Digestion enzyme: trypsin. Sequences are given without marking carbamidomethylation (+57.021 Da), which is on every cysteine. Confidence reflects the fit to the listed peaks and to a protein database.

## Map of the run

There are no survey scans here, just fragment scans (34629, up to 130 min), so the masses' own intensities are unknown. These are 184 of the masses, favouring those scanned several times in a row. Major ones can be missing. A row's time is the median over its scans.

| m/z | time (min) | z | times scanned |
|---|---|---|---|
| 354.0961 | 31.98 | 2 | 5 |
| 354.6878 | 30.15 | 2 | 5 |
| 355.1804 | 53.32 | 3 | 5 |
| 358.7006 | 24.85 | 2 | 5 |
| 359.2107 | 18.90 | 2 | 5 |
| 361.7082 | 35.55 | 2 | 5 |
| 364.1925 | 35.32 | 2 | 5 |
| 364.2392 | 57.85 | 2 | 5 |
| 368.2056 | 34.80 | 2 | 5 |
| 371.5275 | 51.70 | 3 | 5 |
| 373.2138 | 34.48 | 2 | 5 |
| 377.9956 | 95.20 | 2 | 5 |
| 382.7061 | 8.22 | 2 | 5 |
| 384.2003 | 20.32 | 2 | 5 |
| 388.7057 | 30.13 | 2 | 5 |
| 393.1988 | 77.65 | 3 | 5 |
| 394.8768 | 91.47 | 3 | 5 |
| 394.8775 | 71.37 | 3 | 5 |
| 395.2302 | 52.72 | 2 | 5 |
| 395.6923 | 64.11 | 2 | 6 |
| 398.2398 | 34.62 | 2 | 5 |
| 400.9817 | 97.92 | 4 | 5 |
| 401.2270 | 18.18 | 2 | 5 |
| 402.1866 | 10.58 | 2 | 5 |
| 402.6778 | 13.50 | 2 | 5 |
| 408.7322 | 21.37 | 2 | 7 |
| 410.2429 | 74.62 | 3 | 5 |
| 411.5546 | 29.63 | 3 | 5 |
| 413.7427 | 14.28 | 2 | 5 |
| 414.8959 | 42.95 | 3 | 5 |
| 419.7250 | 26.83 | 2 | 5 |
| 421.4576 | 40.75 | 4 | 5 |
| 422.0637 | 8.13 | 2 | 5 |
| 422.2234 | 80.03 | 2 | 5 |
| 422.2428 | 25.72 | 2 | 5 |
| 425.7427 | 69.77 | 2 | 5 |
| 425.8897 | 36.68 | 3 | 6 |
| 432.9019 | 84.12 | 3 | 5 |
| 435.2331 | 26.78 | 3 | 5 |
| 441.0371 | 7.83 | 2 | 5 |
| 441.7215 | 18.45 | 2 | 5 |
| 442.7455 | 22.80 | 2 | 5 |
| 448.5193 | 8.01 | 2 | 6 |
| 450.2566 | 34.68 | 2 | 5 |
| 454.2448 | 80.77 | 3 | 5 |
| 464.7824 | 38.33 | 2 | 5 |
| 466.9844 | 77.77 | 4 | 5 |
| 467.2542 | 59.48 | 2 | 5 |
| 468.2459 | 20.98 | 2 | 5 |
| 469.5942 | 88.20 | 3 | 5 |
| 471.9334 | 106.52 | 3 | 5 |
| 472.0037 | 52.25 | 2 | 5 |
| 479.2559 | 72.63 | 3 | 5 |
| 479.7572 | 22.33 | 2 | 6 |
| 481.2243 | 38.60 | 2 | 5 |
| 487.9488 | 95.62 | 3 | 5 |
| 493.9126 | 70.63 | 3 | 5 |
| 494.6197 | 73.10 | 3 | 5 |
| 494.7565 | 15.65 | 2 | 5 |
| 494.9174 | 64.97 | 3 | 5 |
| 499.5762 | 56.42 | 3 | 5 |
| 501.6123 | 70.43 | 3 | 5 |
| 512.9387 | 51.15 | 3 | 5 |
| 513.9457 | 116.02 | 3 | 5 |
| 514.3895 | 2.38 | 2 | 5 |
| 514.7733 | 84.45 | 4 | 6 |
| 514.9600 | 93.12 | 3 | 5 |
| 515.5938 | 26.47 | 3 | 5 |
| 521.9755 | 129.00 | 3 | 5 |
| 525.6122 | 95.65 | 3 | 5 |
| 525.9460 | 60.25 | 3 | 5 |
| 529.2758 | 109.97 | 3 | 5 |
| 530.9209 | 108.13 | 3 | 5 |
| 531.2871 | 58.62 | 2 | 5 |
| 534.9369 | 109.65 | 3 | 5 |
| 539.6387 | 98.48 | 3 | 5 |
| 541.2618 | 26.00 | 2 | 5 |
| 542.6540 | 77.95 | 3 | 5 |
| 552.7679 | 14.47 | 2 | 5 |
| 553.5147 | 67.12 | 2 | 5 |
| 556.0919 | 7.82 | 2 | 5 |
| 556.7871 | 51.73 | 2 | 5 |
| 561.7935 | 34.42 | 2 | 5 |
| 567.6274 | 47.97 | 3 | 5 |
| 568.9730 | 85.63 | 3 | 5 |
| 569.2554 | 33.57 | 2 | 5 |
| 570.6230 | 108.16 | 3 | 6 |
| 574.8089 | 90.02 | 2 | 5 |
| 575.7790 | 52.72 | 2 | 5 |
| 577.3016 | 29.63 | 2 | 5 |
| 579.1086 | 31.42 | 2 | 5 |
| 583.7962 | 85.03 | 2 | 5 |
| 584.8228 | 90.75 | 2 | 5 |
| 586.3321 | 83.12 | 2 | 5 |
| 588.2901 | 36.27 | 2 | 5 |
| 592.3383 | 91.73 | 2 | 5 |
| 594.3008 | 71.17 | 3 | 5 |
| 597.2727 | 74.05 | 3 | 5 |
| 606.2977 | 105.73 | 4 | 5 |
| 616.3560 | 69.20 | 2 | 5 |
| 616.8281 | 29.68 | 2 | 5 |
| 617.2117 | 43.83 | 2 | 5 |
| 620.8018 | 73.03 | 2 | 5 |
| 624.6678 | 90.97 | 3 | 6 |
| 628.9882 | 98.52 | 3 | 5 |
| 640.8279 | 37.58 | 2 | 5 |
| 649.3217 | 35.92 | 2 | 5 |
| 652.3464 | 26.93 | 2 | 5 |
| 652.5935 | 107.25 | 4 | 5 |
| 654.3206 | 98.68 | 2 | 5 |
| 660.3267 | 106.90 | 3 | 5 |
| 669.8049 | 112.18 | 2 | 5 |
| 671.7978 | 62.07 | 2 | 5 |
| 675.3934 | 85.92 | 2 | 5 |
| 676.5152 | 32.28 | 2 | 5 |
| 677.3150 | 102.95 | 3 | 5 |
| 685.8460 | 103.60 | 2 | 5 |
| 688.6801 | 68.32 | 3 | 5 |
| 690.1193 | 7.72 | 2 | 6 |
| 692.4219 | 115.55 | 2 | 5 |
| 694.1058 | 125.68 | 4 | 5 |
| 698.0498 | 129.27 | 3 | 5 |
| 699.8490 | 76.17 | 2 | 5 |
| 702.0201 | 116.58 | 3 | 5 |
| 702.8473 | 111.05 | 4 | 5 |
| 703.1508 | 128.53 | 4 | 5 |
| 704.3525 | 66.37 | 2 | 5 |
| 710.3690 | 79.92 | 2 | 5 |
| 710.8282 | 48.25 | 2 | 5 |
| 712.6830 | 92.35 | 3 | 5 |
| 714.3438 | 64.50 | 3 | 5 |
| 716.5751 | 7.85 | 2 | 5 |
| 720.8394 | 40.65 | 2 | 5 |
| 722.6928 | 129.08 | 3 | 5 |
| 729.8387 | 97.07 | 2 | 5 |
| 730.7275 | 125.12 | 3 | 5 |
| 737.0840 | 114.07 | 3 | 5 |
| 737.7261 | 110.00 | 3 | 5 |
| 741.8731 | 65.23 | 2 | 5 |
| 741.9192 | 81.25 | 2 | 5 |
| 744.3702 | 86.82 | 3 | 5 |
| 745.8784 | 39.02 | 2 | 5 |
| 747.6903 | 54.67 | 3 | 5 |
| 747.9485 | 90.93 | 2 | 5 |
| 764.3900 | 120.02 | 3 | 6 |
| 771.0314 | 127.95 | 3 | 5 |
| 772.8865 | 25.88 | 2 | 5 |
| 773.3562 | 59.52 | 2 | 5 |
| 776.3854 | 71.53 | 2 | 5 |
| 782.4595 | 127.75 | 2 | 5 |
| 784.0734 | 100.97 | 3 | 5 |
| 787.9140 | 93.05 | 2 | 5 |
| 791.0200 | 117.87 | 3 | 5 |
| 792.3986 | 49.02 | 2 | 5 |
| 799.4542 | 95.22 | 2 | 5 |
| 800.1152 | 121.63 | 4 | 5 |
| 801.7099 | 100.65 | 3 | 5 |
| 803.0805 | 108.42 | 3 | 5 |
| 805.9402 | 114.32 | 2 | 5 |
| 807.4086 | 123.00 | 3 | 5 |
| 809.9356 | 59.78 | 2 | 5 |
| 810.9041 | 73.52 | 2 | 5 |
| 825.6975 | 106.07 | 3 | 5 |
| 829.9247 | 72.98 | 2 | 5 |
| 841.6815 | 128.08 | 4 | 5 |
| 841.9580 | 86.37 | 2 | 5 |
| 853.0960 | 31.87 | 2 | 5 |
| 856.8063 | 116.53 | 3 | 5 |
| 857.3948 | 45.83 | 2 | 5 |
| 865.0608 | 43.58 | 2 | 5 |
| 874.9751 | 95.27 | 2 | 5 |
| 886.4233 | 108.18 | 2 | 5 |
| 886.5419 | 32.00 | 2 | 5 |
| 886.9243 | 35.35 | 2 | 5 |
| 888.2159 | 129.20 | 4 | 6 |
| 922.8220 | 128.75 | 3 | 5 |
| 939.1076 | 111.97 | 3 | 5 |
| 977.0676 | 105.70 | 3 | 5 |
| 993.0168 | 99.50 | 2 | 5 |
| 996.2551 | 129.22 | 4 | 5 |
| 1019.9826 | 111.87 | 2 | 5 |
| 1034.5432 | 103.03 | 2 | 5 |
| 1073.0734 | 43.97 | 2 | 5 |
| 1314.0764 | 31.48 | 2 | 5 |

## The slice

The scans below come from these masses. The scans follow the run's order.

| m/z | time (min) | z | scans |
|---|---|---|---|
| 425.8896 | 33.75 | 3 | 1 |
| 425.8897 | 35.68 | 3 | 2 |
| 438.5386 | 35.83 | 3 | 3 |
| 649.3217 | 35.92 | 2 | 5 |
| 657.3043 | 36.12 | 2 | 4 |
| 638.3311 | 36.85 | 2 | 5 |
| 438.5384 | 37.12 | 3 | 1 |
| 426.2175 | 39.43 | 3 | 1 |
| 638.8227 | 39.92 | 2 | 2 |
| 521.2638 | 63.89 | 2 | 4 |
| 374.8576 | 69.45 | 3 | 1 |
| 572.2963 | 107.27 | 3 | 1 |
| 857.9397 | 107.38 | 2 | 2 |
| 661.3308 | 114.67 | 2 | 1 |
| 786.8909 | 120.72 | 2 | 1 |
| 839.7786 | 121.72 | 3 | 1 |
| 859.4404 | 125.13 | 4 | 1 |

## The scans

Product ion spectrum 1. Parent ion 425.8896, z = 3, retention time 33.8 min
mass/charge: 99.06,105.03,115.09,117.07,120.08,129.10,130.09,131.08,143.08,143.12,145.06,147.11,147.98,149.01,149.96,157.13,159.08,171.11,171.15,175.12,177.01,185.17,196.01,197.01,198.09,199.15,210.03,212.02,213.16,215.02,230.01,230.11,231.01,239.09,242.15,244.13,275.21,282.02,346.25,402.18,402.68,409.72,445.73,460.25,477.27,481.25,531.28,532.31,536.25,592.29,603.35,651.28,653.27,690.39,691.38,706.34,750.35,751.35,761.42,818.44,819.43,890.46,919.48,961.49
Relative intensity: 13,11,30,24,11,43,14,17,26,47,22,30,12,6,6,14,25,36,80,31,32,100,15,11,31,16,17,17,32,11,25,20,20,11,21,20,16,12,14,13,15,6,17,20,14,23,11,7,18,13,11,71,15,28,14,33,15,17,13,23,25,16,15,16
Ranking:
- GSAVAALNDSDKK: firm
Fragment matches:
a2 117.07
y1-H2O 129.10
y1-NH3 130.09
b2 145.06
y1 147.11
b3-H2O 198.09
internal AVA 242.15
y2 275.21
y8^2+ 445.73
y4 477.27
y9^2+ 481.25
y5 592.29
y6 706.34
y7 819.43
y8 890.46
y9 961.49
Probable second peptide in the scan: IVAATGASAADKAK, charge 3, m/z 425.24; its peaks: b2 213.16, y3 346.25, y5 532.31, y6 603.35, y7 690.39, y8 761.42, y9 818.44

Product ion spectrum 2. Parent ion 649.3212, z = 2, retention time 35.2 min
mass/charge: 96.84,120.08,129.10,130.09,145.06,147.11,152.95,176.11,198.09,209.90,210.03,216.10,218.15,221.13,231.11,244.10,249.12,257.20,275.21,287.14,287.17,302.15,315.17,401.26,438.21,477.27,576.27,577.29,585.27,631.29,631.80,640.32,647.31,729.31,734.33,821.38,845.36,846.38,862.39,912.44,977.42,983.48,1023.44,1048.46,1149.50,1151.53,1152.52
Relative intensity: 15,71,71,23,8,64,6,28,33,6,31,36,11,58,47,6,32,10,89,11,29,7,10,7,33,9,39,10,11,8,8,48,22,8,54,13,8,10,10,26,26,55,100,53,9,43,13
Relative to scan 1, this peptide measures about 21.98 Da heavier. The peaks in common include that scan's b2, y1, y2 and y4. Moved by the same mass: scan 1's y8 to 912.44, y9 to 983.48.
Ranking:
- GSAVAALNDSDKK + a sodium ion in place of a proton (+21.982 Da) (site open): good
Fragment matches:
y1-H2O 129.10
y1-NH3 130.09
b2 145.06
y1 147.11
b3-H2O 198.09
b3 216.10
y2-H2O 257.20
y2 275.21
a4 287.17
b4 315.17
y4 477.27
b12^2+ 576.27
y11^2+ 577.29
precursor-H2O^2+ 640.32
b9 821.38
y8 912.44
y9 983.48
b11 1023.44
b12 1151.53

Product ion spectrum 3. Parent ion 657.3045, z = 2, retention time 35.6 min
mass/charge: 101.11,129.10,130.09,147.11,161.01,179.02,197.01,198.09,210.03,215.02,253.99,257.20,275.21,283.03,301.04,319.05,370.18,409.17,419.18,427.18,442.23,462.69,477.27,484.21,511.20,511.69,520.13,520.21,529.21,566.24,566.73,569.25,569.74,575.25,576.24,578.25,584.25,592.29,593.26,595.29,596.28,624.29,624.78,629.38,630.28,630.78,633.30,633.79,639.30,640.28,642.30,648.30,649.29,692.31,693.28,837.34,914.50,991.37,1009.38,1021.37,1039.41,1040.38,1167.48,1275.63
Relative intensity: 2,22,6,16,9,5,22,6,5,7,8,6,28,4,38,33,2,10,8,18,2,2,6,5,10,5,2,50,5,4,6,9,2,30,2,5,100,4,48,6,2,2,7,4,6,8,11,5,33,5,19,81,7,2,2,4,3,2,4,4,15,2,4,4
Ranking: not identified

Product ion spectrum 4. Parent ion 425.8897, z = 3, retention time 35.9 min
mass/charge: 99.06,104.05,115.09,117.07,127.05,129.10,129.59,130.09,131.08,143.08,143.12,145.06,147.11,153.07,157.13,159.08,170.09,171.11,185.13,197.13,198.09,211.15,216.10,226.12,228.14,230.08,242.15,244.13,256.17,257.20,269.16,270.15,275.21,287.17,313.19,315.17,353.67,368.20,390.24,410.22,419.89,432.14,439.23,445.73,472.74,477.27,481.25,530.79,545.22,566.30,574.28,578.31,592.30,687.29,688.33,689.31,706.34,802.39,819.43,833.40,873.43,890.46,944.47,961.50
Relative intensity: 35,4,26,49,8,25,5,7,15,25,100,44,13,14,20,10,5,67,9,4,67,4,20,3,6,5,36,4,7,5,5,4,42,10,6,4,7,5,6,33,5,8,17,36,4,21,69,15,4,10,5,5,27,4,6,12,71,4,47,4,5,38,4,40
Same precursor as scan 1, but 2 min later. The peaks in common include scan 1's y4, y5, y6, y7, y8, y8^2+, y9 and y9^2+.
Ranking:
- GSAVAALNDSDKK: firm
Fragment matches:
internal AA-CO 115.09
a2 117.07
b2-H2O 127.05
y1-H2O 129.10
y2-NH3^2+ 129.59
y1-NH3 130.09
internal SA-CO 131.08
internal AA 143.08
internal AV-CO 143.12
b2 145.06
y1 147.11
internal AL-CO 157.13
internal SA 159.08
internal AV 171.11
internal AL 185.13
b3-H2O 198.09
b3 216.10
internal LN 228.14
internal ND 230.08
internal AVA 242.15
internal DK 244.13
internal AAL 256.17
y2-H2O 257.20
y2 275.21
a4 287.17
internal AVAA 313.19
b4 315.17
y6^2+ 353.67
b5-H2O 368.20
y3 390.24
y7^2+ 410.22
precursor-H2O^3+ 419.89
internal NDSD 432.14
b6-H2O 439.23
y8^2+ 445.73
y9-NH3^2+ 472.74
y4 477.27
y9^2+ 481.25
y10^2+ 530.79
y11^2+ 566.30
y5-H2O 574.28
y5 592.30
y6-H2O 688.33
y6-NH3 689.31
y6 706.34
y7-NH3 802.39
y7 819.43
y8-NH3 873.43
y8 890.46
y9-NH3 944.47
y9 961.50

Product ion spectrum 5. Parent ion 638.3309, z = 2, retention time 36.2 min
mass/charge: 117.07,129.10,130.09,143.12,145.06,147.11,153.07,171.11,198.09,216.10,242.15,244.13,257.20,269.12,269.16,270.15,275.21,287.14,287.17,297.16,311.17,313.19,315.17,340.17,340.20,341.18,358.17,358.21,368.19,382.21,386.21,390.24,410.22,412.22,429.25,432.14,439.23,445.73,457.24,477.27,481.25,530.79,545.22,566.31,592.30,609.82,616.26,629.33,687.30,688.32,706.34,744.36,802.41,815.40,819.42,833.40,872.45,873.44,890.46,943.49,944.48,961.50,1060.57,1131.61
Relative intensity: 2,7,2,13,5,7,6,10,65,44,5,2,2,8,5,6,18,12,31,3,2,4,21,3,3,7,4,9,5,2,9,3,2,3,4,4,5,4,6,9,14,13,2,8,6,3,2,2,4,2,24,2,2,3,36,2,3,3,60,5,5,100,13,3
Same neutral mass as scan 4, in a different charge state and at about the same time. The peaks in common include that scan's y7, y7^2+, y8, y8^2+, y9, y9^2+, y10^2+ and y11^2+.
Ranking:
- GSAVAALNDSDKK: firm
Fragment matches:
a2 117.07
y1-H2O 129.10
y1-NH3 130.09
internal AV-CO 143.12
b2 145.06
y1 147.11
internal AV 171.11
b3-H2O 198.09
b3 216.10
internal AVA 242.15
internal DK 244.13
y2-H2O 257.20
y2 275.21
a4 287.17
b4-H2O 297.16
internal AVAA 313.19
b4 315.17
a5 358.21
b5-H2O 368.19
b5 386.21
y3 390.24
y7^2+ 410.22
a6 429.25
internal NDSD 432.14
b6-H2O 439.23
y8^2+ 445.73
b6 457.24
y4 477.27
y9^2+ 481.25
y10^2+ 530.79
y11^2+ 566.31
y5 592.30
y12^2+ 609.82
precursor-H2O^2+ 629.33
y6 706.34
y7-NH3 802.41
y7 819.42
y8-H2O 872.45
y8-NH3 873.44
y8 890.46
y9-H2O 943.49
y9-NH3 944.48
y9 961.50
y10 1060.57
y11 1131.61

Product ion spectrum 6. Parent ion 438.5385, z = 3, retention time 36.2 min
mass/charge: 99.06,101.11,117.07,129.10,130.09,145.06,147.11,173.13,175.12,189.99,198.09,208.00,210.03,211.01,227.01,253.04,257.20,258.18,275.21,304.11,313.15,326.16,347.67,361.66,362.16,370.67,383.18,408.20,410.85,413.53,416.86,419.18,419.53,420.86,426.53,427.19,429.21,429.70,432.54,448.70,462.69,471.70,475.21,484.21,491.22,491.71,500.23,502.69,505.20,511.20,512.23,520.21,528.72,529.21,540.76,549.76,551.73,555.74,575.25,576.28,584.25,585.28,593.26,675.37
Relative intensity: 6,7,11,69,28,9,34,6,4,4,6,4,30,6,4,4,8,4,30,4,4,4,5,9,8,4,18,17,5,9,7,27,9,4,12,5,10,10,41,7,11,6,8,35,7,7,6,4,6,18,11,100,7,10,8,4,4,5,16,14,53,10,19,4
Ranking:
- GSAVAALNDSDKK plus a calcium ion in place of two protons (+37.947 Da), site not determined: tentative
Fragment matches:
imm K 101.11
a2 117.07
y1-H2O 129.10
y1-NH3 130.09
b2 145.06
y1 147.11
b3-H2O 198.09
y2-H2O 257.20
y2-NH3 258.18
y2 275.21
y12^3+ 419.53
precursor-H2O^3+ 432.54
y9-H2O^2+ 491.22
y9-NH3^2+ 491.71
y9^2+ 500.23
y10-H2O^2+ 540.76
y10^2+ 549.76
b12-H2O^2+ 575.25
y11-H2O^2+ 576.28
b12^2+ 584.25
y11^2+ 585.28

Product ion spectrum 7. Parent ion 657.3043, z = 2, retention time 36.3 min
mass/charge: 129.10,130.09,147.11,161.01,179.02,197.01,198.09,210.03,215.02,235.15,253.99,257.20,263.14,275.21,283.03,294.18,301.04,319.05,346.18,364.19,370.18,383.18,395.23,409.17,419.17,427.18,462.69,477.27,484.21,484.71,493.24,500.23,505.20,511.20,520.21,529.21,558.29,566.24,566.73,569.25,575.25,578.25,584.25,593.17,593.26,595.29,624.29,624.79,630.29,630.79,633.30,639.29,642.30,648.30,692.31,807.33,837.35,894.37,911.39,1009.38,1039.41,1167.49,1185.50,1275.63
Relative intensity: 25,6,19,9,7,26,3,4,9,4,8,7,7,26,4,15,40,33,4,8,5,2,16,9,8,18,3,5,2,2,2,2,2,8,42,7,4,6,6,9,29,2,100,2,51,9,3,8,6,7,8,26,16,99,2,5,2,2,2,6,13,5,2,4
Ranking: unidentified

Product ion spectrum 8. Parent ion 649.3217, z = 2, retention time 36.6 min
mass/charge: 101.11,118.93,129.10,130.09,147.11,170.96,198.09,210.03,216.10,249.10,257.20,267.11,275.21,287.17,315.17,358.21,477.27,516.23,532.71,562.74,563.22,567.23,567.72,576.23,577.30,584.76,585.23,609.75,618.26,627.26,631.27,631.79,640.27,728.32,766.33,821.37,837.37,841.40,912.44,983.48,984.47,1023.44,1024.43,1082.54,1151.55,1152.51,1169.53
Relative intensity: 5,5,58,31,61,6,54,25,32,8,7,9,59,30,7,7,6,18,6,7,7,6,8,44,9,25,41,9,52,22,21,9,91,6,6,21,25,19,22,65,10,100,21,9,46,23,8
The same precursor as scan 2. The peaks in common include scan 2's b11, b12, y1, y2, y4, y8, y9 and y11^2+.
Ranking:
- GSAVAALNDSDKK with a sodium ion in place of a proton (+21.982 Da) (unlocalised): good
Fragment matches:
imm K 101.11
y1-H2O 129.10
y1-NH3 130.09
y1 147.11
b3-H2O 198.09
b3 216.10
y2-H2O 257.20
y2 275.21
a4 287.17
b4 315.17
y4 477.27
y11^2+ 577.30
y6 728.32
b9 821.37
y7 841.40
y8 912.44
y9 983.48
b11 1023.44
y10 1082.54
b12 1151.55

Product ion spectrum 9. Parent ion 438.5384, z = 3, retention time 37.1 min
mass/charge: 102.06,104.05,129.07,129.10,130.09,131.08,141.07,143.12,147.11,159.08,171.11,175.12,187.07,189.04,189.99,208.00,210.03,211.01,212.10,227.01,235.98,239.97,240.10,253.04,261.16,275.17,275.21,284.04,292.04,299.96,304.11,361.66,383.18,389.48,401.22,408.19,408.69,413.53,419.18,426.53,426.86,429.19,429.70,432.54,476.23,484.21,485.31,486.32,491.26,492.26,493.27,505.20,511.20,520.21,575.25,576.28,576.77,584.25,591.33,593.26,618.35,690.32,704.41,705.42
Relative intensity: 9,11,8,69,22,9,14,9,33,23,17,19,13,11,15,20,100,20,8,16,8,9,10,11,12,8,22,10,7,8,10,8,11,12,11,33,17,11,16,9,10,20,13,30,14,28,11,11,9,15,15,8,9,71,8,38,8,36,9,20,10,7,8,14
Ranking: not identified

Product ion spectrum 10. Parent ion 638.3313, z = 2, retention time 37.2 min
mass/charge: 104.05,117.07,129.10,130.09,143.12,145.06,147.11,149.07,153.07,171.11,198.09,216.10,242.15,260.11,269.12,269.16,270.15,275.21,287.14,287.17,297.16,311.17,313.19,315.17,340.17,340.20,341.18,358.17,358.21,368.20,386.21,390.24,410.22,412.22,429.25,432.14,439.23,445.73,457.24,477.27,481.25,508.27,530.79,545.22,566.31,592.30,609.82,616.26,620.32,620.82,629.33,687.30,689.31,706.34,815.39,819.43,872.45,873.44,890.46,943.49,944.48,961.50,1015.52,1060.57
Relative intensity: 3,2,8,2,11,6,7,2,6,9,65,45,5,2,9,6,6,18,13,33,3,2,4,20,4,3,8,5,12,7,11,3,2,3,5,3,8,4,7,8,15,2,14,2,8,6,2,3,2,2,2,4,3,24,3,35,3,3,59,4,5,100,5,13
Same neutral mass as scan 4, in a different charge state. The peaks in common include scan 4's y7, y7^2+, y8, y8^2+, y9, y9^2+, y10^2+ and y11^2+.
Ranking:
- GSAVAALNDSDKK: firm
Fragment matches:
a2 117.07
y1-H2O 129.10
y1-NH3 130.09
internal AV-CO 143.12
b2 145.06
y1 147.11
internal AV 171.11
b3-H2O 198.09
b3 216.10
internal AVA 242.15
y2 275.21
a4 287.17
b4-H2O 297.16
internal AVAA 313.19
b4 315.17
a5 358.21
b5-H2O 368.20
b5 386.21
y3 390.24
y7^2+ 410.22
a6 429.25
internal NDSD 432.14
b6-H2O 439.23
y8^2+ 445.73
b6 457.24
y4 477.27
y9^2+ 481.25
y10^2+ 530.79
y11^2+ 566.31
y5 592.30
y12^2+ 609.82
precursor-H2O^2+ 629.33
y6-NH3 689.31
y6 706.34
y7 819.43
y8-H2O 872.45
y8-NH3 873.44
y8 890.46
y9-H2O 943.49
y9-NH3 944.48
y9 961.50
y10 1060.57

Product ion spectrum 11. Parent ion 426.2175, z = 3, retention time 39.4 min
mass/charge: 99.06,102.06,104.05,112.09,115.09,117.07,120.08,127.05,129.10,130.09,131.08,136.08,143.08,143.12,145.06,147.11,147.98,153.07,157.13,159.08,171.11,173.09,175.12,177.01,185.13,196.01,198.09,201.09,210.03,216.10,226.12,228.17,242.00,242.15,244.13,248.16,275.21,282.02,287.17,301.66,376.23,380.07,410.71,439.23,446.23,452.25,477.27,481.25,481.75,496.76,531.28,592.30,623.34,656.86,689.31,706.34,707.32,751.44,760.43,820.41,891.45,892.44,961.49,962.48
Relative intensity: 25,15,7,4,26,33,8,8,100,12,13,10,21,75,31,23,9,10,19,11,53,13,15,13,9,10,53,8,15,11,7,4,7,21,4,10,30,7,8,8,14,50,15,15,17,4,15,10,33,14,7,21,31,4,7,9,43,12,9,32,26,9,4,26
Compared with scan 10, this peptide measures about 0.98 Da heavier. Shared peaks include that scan's b2, b3, y1, y2, y4 and y5. Shifted by that mass, divided by the ion's charge: scan 10's y6 to 707.32, y7 to 820.41, y7^2+ to 410.71, y8 to 891.45, y8^2+ to 446.23.
Ranking:
- GSAVAALN(deam)DSDKK: firm
Fragment matches:
a2 117.07
b2-H2O 127.05
y1-H2O 129.10
y1-NH3 130.09
b2 145.06
y1 147.11
b3-H2O 198.09
b3 216.10
internal AVA 242.15
y2 275.21
y7^2+ 410.71
b6-H2O 439.23
y8^2+ 446.23
y4 477.27
y9^2+ 481.75
y10^2+ 531.28
y5 592.30
y6-H2O 689.31
y6 707.32
y7 820.41
y8 891.45
y9 962.48

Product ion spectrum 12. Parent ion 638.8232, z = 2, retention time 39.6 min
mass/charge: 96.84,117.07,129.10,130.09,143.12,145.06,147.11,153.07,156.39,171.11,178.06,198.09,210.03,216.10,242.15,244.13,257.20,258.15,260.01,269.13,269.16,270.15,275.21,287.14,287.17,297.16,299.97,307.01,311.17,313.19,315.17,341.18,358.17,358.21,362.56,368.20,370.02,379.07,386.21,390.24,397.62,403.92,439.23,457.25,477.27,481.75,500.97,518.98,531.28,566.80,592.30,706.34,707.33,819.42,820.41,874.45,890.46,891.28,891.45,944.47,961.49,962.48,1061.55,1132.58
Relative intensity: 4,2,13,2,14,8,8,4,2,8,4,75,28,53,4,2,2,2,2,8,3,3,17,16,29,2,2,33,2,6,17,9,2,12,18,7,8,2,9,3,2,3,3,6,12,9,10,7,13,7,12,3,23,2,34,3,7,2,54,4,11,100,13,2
The same neutral mass as scan 11, at another charge and at about the same time. The peaks in common include that scan's y4, y5, y6, y7, y8, y9, y9^2+ and y10^2+.
Ranking:
- GSAVAALN(deam)DSDKK: firm
Fragment matches:
a2 117.07
y1-H2O 129.10
y1-NH3 130.09
internal AV-CO 143.12
b2 145.06
y1 147.11
internal AV 171.11
b3-H2O 198.09
b3 216.10
internal AVA 242.15
internal DK 244.13
y2-H2O 257.20
internal SAV 258.15
y2 275.21
a4 287.17
b4-H2O 297.16
b4 315.17
a5 358.21
b5-H2O 368.20
b5 386.21
y3 390.24
b6-H2O 439.23
b6 457.25
y4 477.27
y9^2+ 481.75
y10^2+ 531.28
y11^2+ 566.80
y5 592.30
y6 707.33
y7 820.41
y8 891.45
y9-H2O 944.47
y9 962.48
y10 1061.55
y11 1132.58

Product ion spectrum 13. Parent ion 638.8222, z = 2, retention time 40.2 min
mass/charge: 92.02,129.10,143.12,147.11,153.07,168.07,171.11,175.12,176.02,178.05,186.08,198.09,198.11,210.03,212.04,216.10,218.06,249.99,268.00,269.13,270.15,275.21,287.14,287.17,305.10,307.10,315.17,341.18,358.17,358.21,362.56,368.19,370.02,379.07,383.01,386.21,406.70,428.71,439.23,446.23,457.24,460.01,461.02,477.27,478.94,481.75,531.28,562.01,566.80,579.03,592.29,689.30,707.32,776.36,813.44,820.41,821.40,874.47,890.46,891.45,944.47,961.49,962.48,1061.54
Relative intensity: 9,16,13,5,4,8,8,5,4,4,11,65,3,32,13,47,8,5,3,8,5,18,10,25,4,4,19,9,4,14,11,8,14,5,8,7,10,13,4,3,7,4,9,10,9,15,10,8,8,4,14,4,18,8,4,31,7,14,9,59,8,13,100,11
The same neutral mass as scan 11, at another charge. Shared peaks include that scan's y5, y6, y7, y8, y8^2+, y9, y9^2+ and y10^2+.
Ranking:
- GSAVAALN(deam)DSDKK: firm
Fragment matches:
y1-H2O 129.10
internal AV-CO 143.12
y1 147.11
internal AV 171.11
b3-H2O 198.09
b3 216.10
y2 275.21
a4 287.17
b4 315.17
a5 358.21
b5-H2O 368.19
b5 386.21
b6-H2O 439.23
y8^2+ 446.23
b6 457.24
y4 477.27
y9^2+ 481.75
y10^2+ 531.28
y11^2+ 566.80
y5 592.29
y6 707.32
y7 820.41
y8 891.45
y9-H2O 944.47
y9 962.48

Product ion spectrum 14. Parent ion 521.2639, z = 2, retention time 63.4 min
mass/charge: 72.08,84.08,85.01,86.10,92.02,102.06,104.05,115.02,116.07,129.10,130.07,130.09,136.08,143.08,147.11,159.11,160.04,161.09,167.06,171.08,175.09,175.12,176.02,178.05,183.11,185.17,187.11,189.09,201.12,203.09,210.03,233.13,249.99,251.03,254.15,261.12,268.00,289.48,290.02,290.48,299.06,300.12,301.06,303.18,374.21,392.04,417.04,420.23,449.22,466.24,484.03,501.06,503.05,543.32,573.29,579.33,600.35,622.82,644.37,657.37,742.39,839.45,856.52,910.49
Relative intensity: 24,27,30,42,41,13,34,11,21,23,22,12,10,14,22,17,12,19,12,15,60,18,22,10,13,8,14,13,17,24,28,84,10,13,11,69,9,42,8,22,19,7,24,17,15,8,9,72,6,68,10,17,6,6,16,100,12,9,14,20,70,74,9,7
Ranking:
- MAPYIYGAR: firm
Fragment matches:
imm L/I 86.10
imm M 104.05
imm Y 136.08
a2 175.09
y1 175.12
b2 203.09
y3 303.18
internal PYI 374.21
y7^2+ 420.23
y4-NH3 449.22
y4 466.24
y5 579.33
y6 742.39
y7 839.45
y8 910.49

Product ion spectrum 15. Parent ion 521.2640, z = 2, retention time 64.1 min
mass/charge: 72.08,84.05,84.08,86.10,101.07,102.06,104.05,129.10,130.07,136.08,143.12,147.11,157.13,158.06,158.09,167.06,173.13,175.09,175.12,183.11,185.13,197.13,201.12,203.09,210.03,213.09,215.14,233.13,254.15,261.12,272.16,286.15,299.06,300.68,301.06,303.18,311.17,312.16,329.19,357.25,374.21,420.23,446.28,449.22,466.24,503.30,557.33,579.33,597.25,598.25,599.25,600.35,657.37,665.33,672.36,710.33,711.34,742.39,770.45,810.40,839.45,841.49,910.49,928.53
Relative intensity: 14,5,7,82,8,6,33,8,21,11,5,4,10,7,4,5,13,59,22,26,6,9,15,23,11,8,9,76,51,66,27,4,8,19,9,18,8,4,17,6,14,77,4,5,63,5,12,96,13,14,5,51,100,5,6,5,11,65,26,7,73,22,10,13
The same precursor as scan 14. Recurring here: that scan's y1, y3, y4, y5, y6, y7, y7^2+ and y8.
Ranking:
- MAPYIYGAR: firm
Fragment matches:
imm L/I 86.10
imm M 104.05
imm Y 136.08
y1-NH3 158.09
a2 175.09
y1 175.12
b2 203.09
internal PY-CO 233.13
internal PY 261.12
y3-NH3 286.15
y3 303.18
internal PYI 374.21
y7^2+ 420.23
y4-NH3 449.22
y4 466.24
y5 579.33
y6 742.39
y7 839.45
y8 910.49

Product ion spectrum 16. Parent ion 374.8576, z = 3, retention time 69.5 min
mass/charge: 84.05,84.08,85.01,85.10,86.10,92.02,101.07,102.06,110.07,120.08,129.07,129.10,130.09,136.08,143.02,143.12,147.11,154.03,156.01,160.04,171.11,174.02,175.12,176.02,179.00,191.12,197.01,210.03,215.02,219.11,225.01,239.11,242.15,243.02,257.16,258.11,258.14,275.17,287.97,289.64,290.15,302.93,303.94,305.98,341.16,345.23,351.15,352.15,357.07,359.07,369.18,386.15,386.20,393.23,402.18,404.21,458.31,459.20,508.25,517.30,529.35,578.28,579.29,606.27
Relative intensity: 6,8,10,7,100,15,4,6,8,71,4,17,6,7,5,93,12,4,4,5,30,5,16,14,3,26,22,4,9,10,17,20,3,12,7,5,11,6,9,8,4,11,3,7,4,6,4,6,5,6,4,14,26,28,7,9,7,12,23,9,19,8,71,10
Ranking:
- THYGFLEQK: firm
Fragment matches:
imm E-H2O 84.05
imm K-NH3 84.08
imm L/I 86.10
imm Q 101.07
imm E 102.06
imm H 110.07
imm F 120.08
y1-H2O 129.10
y1-NH3 130.09
imm Y 136.08
y1 147.11
b2 239.11
y2-H2O 257.16
y2-NH3 258.14
y2 275.17
precursor-NH3^3+ 369.18
y3-H2O 386.20
b3 402.18
y3 404.21
b4 459.20
y4 517.30
a5 578.28
b5 606.27

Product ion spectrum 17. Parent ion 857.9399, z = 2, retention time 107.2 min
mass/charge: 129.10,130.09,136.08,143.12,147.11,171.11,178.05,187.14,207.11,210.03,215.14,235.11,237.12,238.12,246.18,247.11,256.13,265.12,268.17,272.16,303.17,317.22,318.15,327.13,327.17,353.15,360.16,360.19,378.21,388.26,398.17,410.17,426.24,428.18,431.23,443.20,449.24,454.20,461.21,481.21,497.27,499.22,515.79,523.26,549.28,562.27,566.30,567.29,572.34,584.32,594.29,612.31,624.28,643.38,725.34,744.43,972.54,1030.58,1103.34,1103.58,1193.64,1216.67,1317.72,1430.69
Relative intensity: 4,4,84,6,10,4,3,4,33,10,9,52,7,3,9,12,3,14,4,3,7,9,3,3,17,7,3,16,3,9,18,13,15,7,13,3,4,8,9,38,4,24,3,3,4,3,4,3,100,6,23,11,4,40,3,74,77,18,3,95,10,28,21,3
Ranking:
- AYYTLMDITAPSAAVK: firm
Fragment matches:
y1-H2O 129.10
y1-NH3 130.09
imm Y 136.08
internal AV-CO 143.12
y1 147.11
internal AV 171.11
internal TL-CO 187.14
a2 207.11
internal TL 215.14
b2 235.11
internal YT-CO 237.12
internal APS-H2O 238.12
y2 246.18
internal YT-H2O 247.11
internal APS 256.13
internal YT 265.12
y3 317.22
internal YY 327.13
internal APSA 327.17
internal YTL-H2O 360.19
internal YTL 378.21
y4 388.26
b3 398.17
internal YYT-H2O 410.17
internal PSAAV 426.24
internal YYT 428.18
internal TLMD 461.21
b4-H2O 481.21
y6 572.34
b5-H2O 594.29
b5 612.31
y7 643.38
b6-H2O 725.34
y8 744.43
y10 972.54
y11 1103.58
y12 1216.67
y13 1317.72

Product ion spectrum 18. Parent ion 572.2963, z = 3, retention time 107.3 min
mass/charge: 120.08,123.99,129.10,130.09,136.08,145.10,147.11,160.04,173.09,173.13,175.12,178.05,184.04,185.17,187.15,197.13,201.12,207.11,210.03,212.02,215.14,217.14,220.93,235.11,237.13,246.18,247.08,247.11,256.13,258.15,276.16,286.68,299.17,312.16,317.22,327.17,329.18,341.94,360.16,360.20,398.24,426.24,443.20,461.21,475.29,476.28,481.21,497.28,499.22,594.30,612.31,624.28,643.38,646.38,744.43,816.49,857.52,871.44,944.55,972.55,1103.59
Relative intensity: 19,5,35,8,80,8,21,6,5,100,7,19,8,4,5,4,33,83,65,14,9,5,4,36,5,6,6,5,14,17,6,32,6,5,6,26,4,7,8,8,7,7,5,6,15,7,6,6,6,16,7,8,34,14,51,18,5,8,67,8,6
Same neutral mass as scan 17, at another charge and at about the same time. The peaks in common include that scan's b5, y1, y2, y3, y7, y8, y10 and y11.
Ranking:
- AYYTLMDITAPSAAVK: firm
Fragment matches:
y1-H2O 129.10
y1-NH3 130.09
imm Y 136.08
internal TA-CO 145.10
y1 147.11
internal TA 173.09
internal TL-CO 187.15
internal TL-H2O 197.13
a2 207.11
internal TL 215.14
b2 235.11
y2 246.18
internal MD 247.08
internal APS 256.13
y6^2+ 286.68
y3 317.22
internal APSA 327.17
internal PSAAV 426.24
internal TLMD 461.21
y5 475.29
b4-H2O 481.21
b4 499.22
b5-H2O 594.30
b5 612.31
y7 643.38
y8 744.43
y9 857.52
y10 972.55
y11 1103.59
Probable second peptide in the scan: TVGAGIVASIKE, charge 2, m/z 572.83; its peaks: b2 201.12, b3 258.15, y2 276.16, b4 329.18, y6 646.38, y8 816.49, y10 944.55

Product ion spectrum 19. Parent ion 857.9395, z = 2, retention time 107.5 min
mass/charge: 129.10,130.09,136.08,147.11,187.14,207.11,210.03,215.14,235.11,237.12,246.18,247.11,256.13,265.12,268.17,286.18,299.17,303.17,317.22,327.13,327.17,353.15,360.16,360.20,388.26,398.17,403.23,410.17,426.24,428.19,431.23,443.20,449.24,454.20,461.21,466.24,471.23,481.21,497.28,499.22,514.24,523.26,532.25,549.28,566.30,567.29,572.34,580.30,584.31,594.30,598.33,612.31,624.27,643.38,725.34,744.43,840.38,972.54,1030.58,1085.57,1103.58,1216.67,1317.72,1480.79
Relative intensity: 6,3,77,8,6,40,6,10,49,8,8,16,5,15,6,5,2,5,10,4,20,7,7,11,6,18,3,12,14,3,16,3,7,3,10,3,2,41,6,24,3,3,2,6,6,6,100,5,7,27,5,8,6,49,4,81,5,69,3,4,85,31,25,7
The same precursor as scan 17 and at about the same time. Shared peaks include scan 17's y4, y6, y7, y8, y10, y11, y12 and y13.
Ranking:
- AYYTLMDITAPSAAVK: firm
Fragment matches:
y1-H2O 129.10
y1-NH3 130.09
imm Y 136.08
y1 147.11
internal TL-CO 187.14
a2 207.11
internal TL 215.14
b2 235.11
internal YT-CO 237.12
y2 246.18
internal YT-H2O 247.11
internal APS 256.13
internal YT 265.12
internal ITA-H2O 268.17
internal ITA 286.18
y3 317.22
internal YY 327.13
internal APSA 327.17
internal LMD 360.16
y4 388.26
b3 398.17
internal YYT-H2O 410.17
internal PSAAV 426.24
internal YYT 428.19
internal TLMD 461.21
a4 471.23
b4-H2O 481.21
b4 499.22
y6 572.34
a5 584.31
b5-H2O 594.30
b5 612.31
y7 643.38
b6-H2O 725.34
y8 744.43
y10 972.54
y11-H2O 1085.57
y11 1103.58
y12 1216.67
y13 1317.72
y14 1480.79

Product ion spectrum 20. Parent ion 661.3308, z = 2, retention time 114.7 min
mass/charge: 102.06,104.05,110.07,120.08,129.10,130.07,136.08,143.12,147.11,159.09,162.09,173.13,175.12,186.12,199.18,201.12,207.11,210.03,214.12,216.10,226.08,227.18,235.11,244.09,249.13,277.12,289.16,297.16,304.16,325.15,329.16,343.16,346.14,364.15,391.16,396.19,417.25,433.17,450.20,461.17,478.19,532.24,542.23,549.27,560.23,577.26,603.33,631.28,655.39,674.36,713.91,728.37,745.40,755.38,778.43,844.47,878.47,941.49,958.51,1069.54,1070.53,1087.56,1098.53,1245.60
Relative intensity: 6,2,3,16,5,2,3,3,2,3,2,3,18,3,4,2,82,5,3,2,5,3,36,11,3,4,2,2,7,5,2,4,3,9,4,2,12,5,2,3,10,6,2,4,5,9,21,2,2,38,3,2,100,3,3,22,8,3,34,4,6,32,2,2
Ranking:
- SFENVAAWLER: firm
Fragment matches:
imm E 102.06
imm F 120.08
imm W 159.09
y1 175.12
internal NV-CO 186.12
a2 207.11
internal NV 214.12
internal EN-CO 216.10
internal EN-H2O 226.08
b2 235.11
internal EN 244.09
internal FE-CO 249.13
internal FE 277.12
y2 304.16
internal ENV-H2O 325.15
internal AAW 329.16
internal ENV 343.16
b3-H2O 346.14
b3 364.15
internal FEN 391.16
y3 417.25
a4 450.20
b4-NH3 461.17
b4 478.19
a5 549.27
b5-NH3 560.23
b5 577.26
y4 603.33
b6-NH3 631.28
y5 674.36
y6-NH3 728.37
y6 745.40
y7 844.47
y8-NH3 941.49
y8 958.51
y9-H2O 1069.54
y9-NH3 1070.53
y9 1087.56

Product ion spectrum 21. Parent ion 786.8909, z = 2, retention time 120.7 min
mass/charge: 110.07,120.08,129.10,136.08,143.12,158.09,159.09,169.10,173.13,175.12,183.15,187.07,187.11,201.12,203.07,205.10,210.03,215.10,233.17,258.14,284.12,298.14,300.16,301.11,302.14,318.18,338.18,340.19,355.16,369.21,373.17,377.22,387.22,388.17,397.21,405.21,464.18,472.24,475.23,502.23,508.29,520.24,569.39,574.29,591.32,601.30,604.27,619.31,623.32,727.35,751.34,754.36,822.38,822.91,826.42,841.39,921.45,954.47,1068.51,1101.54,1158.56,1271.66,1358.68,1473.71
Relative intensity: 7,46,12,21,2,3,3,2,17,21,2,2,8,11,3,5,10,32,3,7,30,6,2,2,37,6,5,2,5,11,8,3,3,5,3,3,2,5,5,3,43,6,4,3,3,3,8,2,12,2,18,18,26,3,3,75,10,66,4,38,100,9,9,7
Ranking:
- VDSLGFLSMDGLYR: firm
Fragment matches:
imm F 120.08
imm Y 136.08
y1-NH3 158.09
internal SL-CO 173.13
y1 175.12
a2 187.11
internal SL 201.12
internal DS 203.07
internal GF 205.10
b2 215.10
internal SLG 258.14
b3-H2O 284.12
b3 302.14
internal LGF 318.18
y2 338.18
internal DSLG 373.17
b4-H2O 397.21
internal SLGF 405.21
b5 472.24
y4 508.29
a6 591.32
b6-H2O 601.30
b6 619.31
y5 623.32
y6 754.36
y7 841.39
y8 954.47
y9 1101.54
y10 1158.56
y11 1271.66
y12 1358.68
y13 1473.71

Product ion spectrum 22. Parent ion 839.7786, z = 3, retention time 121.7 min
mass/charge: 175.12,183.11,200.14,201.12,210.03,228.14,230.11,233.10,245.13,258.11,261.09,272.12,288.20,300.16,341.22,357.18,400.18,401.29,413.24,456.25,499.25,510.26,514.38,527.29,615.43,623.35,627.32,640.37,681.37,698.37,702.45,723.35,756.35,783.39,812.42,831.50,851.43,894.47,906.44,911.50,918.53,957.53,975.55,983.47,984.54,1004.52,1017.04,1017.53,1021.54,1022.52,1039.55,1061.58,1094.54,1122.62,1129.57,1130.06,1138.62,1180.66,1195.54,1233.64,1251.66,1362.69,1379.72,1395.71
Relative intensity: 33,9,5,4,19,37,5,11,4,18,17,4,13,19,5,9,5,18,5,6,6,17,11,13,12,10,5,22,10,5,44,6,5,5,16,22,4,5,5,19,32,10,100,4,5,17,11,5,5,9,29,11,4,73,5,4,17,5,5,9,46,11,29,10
Ranking:
- LGELNIGDVQVQEFGSESTLLIR: firm
Fragment matches:
y1 175.12
internal LN-CO 200.14
internal LN 228.14
internal QE-CO 230.11
internal QE 258.11
internal GDV 272.12
y2 288.20
b3 300.16
internal LNI 341.22
internal ELN 357.18
internal NIGD 400.18
y3 401.29
b4 413.24
b5-NH3 510.26
y4 514.38
b5 527.29
y5 615.43
b6-NH3 623.35
b6 640.37
y12-H2O^2+ 681.37
y6 702.45
b8 812.42
y7 831.50
b9-NH3 894.47
b9 911.50
y8 918.53
y9-H2O 957.53
y9 975.55
b10-H2O 1021.54
b10-NH3 1022.52
b10 1039.55
y10 1122.62
b11 1138.62
y11-H2O 1233.64
y11 1251.66
y12-NH3 1362.69
y12 1379.72
b13 1395.71

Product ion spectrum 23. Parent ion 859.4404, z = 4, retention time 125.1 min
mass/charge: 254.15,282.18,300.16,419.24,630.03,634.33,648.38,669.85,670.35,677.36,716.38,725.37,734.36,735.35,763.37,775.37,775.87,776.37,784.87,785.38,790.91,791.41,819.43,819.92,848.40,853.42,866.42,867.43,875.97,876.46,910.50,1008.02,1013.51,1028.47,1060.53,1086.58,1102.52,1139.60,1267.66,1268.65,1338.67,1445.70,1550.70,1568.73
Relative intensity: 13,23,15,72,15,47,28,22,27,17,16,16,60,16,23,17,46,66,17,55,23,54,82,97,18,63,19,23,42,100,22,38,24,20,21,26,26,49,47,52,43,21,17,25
Ranking:
- APIIMLTGHDTDSDTILGLEAGANDYVTKPFR as its M+3 isotope: good
Fragment matches:
b3 282.18
internal GLE 300.16
y3 419.24
y11^2+ 634.33
y5 648.38
y12^2+ 669.85
y12^2+ isotope 670.35
y13-H2O^2+ 725.37
y13^2+ 734.36
b15-H2O^2+ 775.87
b15^2+ 784.87
b15^2+ isotope 785.38
y14^2+ 790.91
y14^2+ isotope 791.41
y15^2+ 819.43
y15^2+ isotope 819.92
y16^2+ 875.97
y7 910.50
y9 1139.60
y11 1267.66
y11 isotope 1268.65
y12 1338.67
b15-H2O 1550.70
b15 1568.73

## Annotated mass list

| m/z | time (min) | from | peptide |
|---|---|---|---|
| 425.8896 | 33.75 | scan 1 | GSAVAALNDSDKK |
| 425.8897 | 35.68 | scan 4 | GSAVAALNDSDKK |
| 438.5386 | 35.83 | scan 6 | GSAVAALNDSDKK and a calcium ion in place of two protons (+37.947 Da), position not fixed by the fragments (only a guess) |
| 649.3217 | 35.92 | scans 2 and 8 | GSAVAALNDSDKK + a sodium ion in place of a proton (+21.982 Da) (site open) |
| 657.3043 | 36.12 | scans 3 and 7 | no label |
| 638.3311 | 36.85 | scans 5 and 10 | GSAVAALNDSDKK |
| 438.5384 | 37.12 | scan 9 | no label |
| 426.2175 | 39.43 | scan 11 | GSAVAALN(deam)DSDKK |
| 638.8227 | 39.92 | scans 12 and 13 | GSAVAALN(deam)DSDKK |
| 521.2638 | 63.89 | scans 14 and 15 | MAPYIYGAR |
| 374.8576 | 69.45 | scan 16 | THYGFLEQK |
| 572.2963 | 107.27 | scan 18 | AYYTLMDITAPSAAVK |
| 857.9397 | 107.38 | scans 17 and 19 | AYYTLMDITAPSAAVK |
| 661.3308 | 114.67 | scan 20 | SFENVAAWLER |
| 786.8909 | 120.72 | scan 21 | VDSLGFLSMDGLYR |
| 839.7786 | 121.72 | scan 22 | LGELNIGDVQVQEFGSESTLLIR |
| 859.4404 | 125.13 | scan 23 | APIIMLTGHDTDSDTILGLEAGANDYVTKPFR as its M+3 isotope |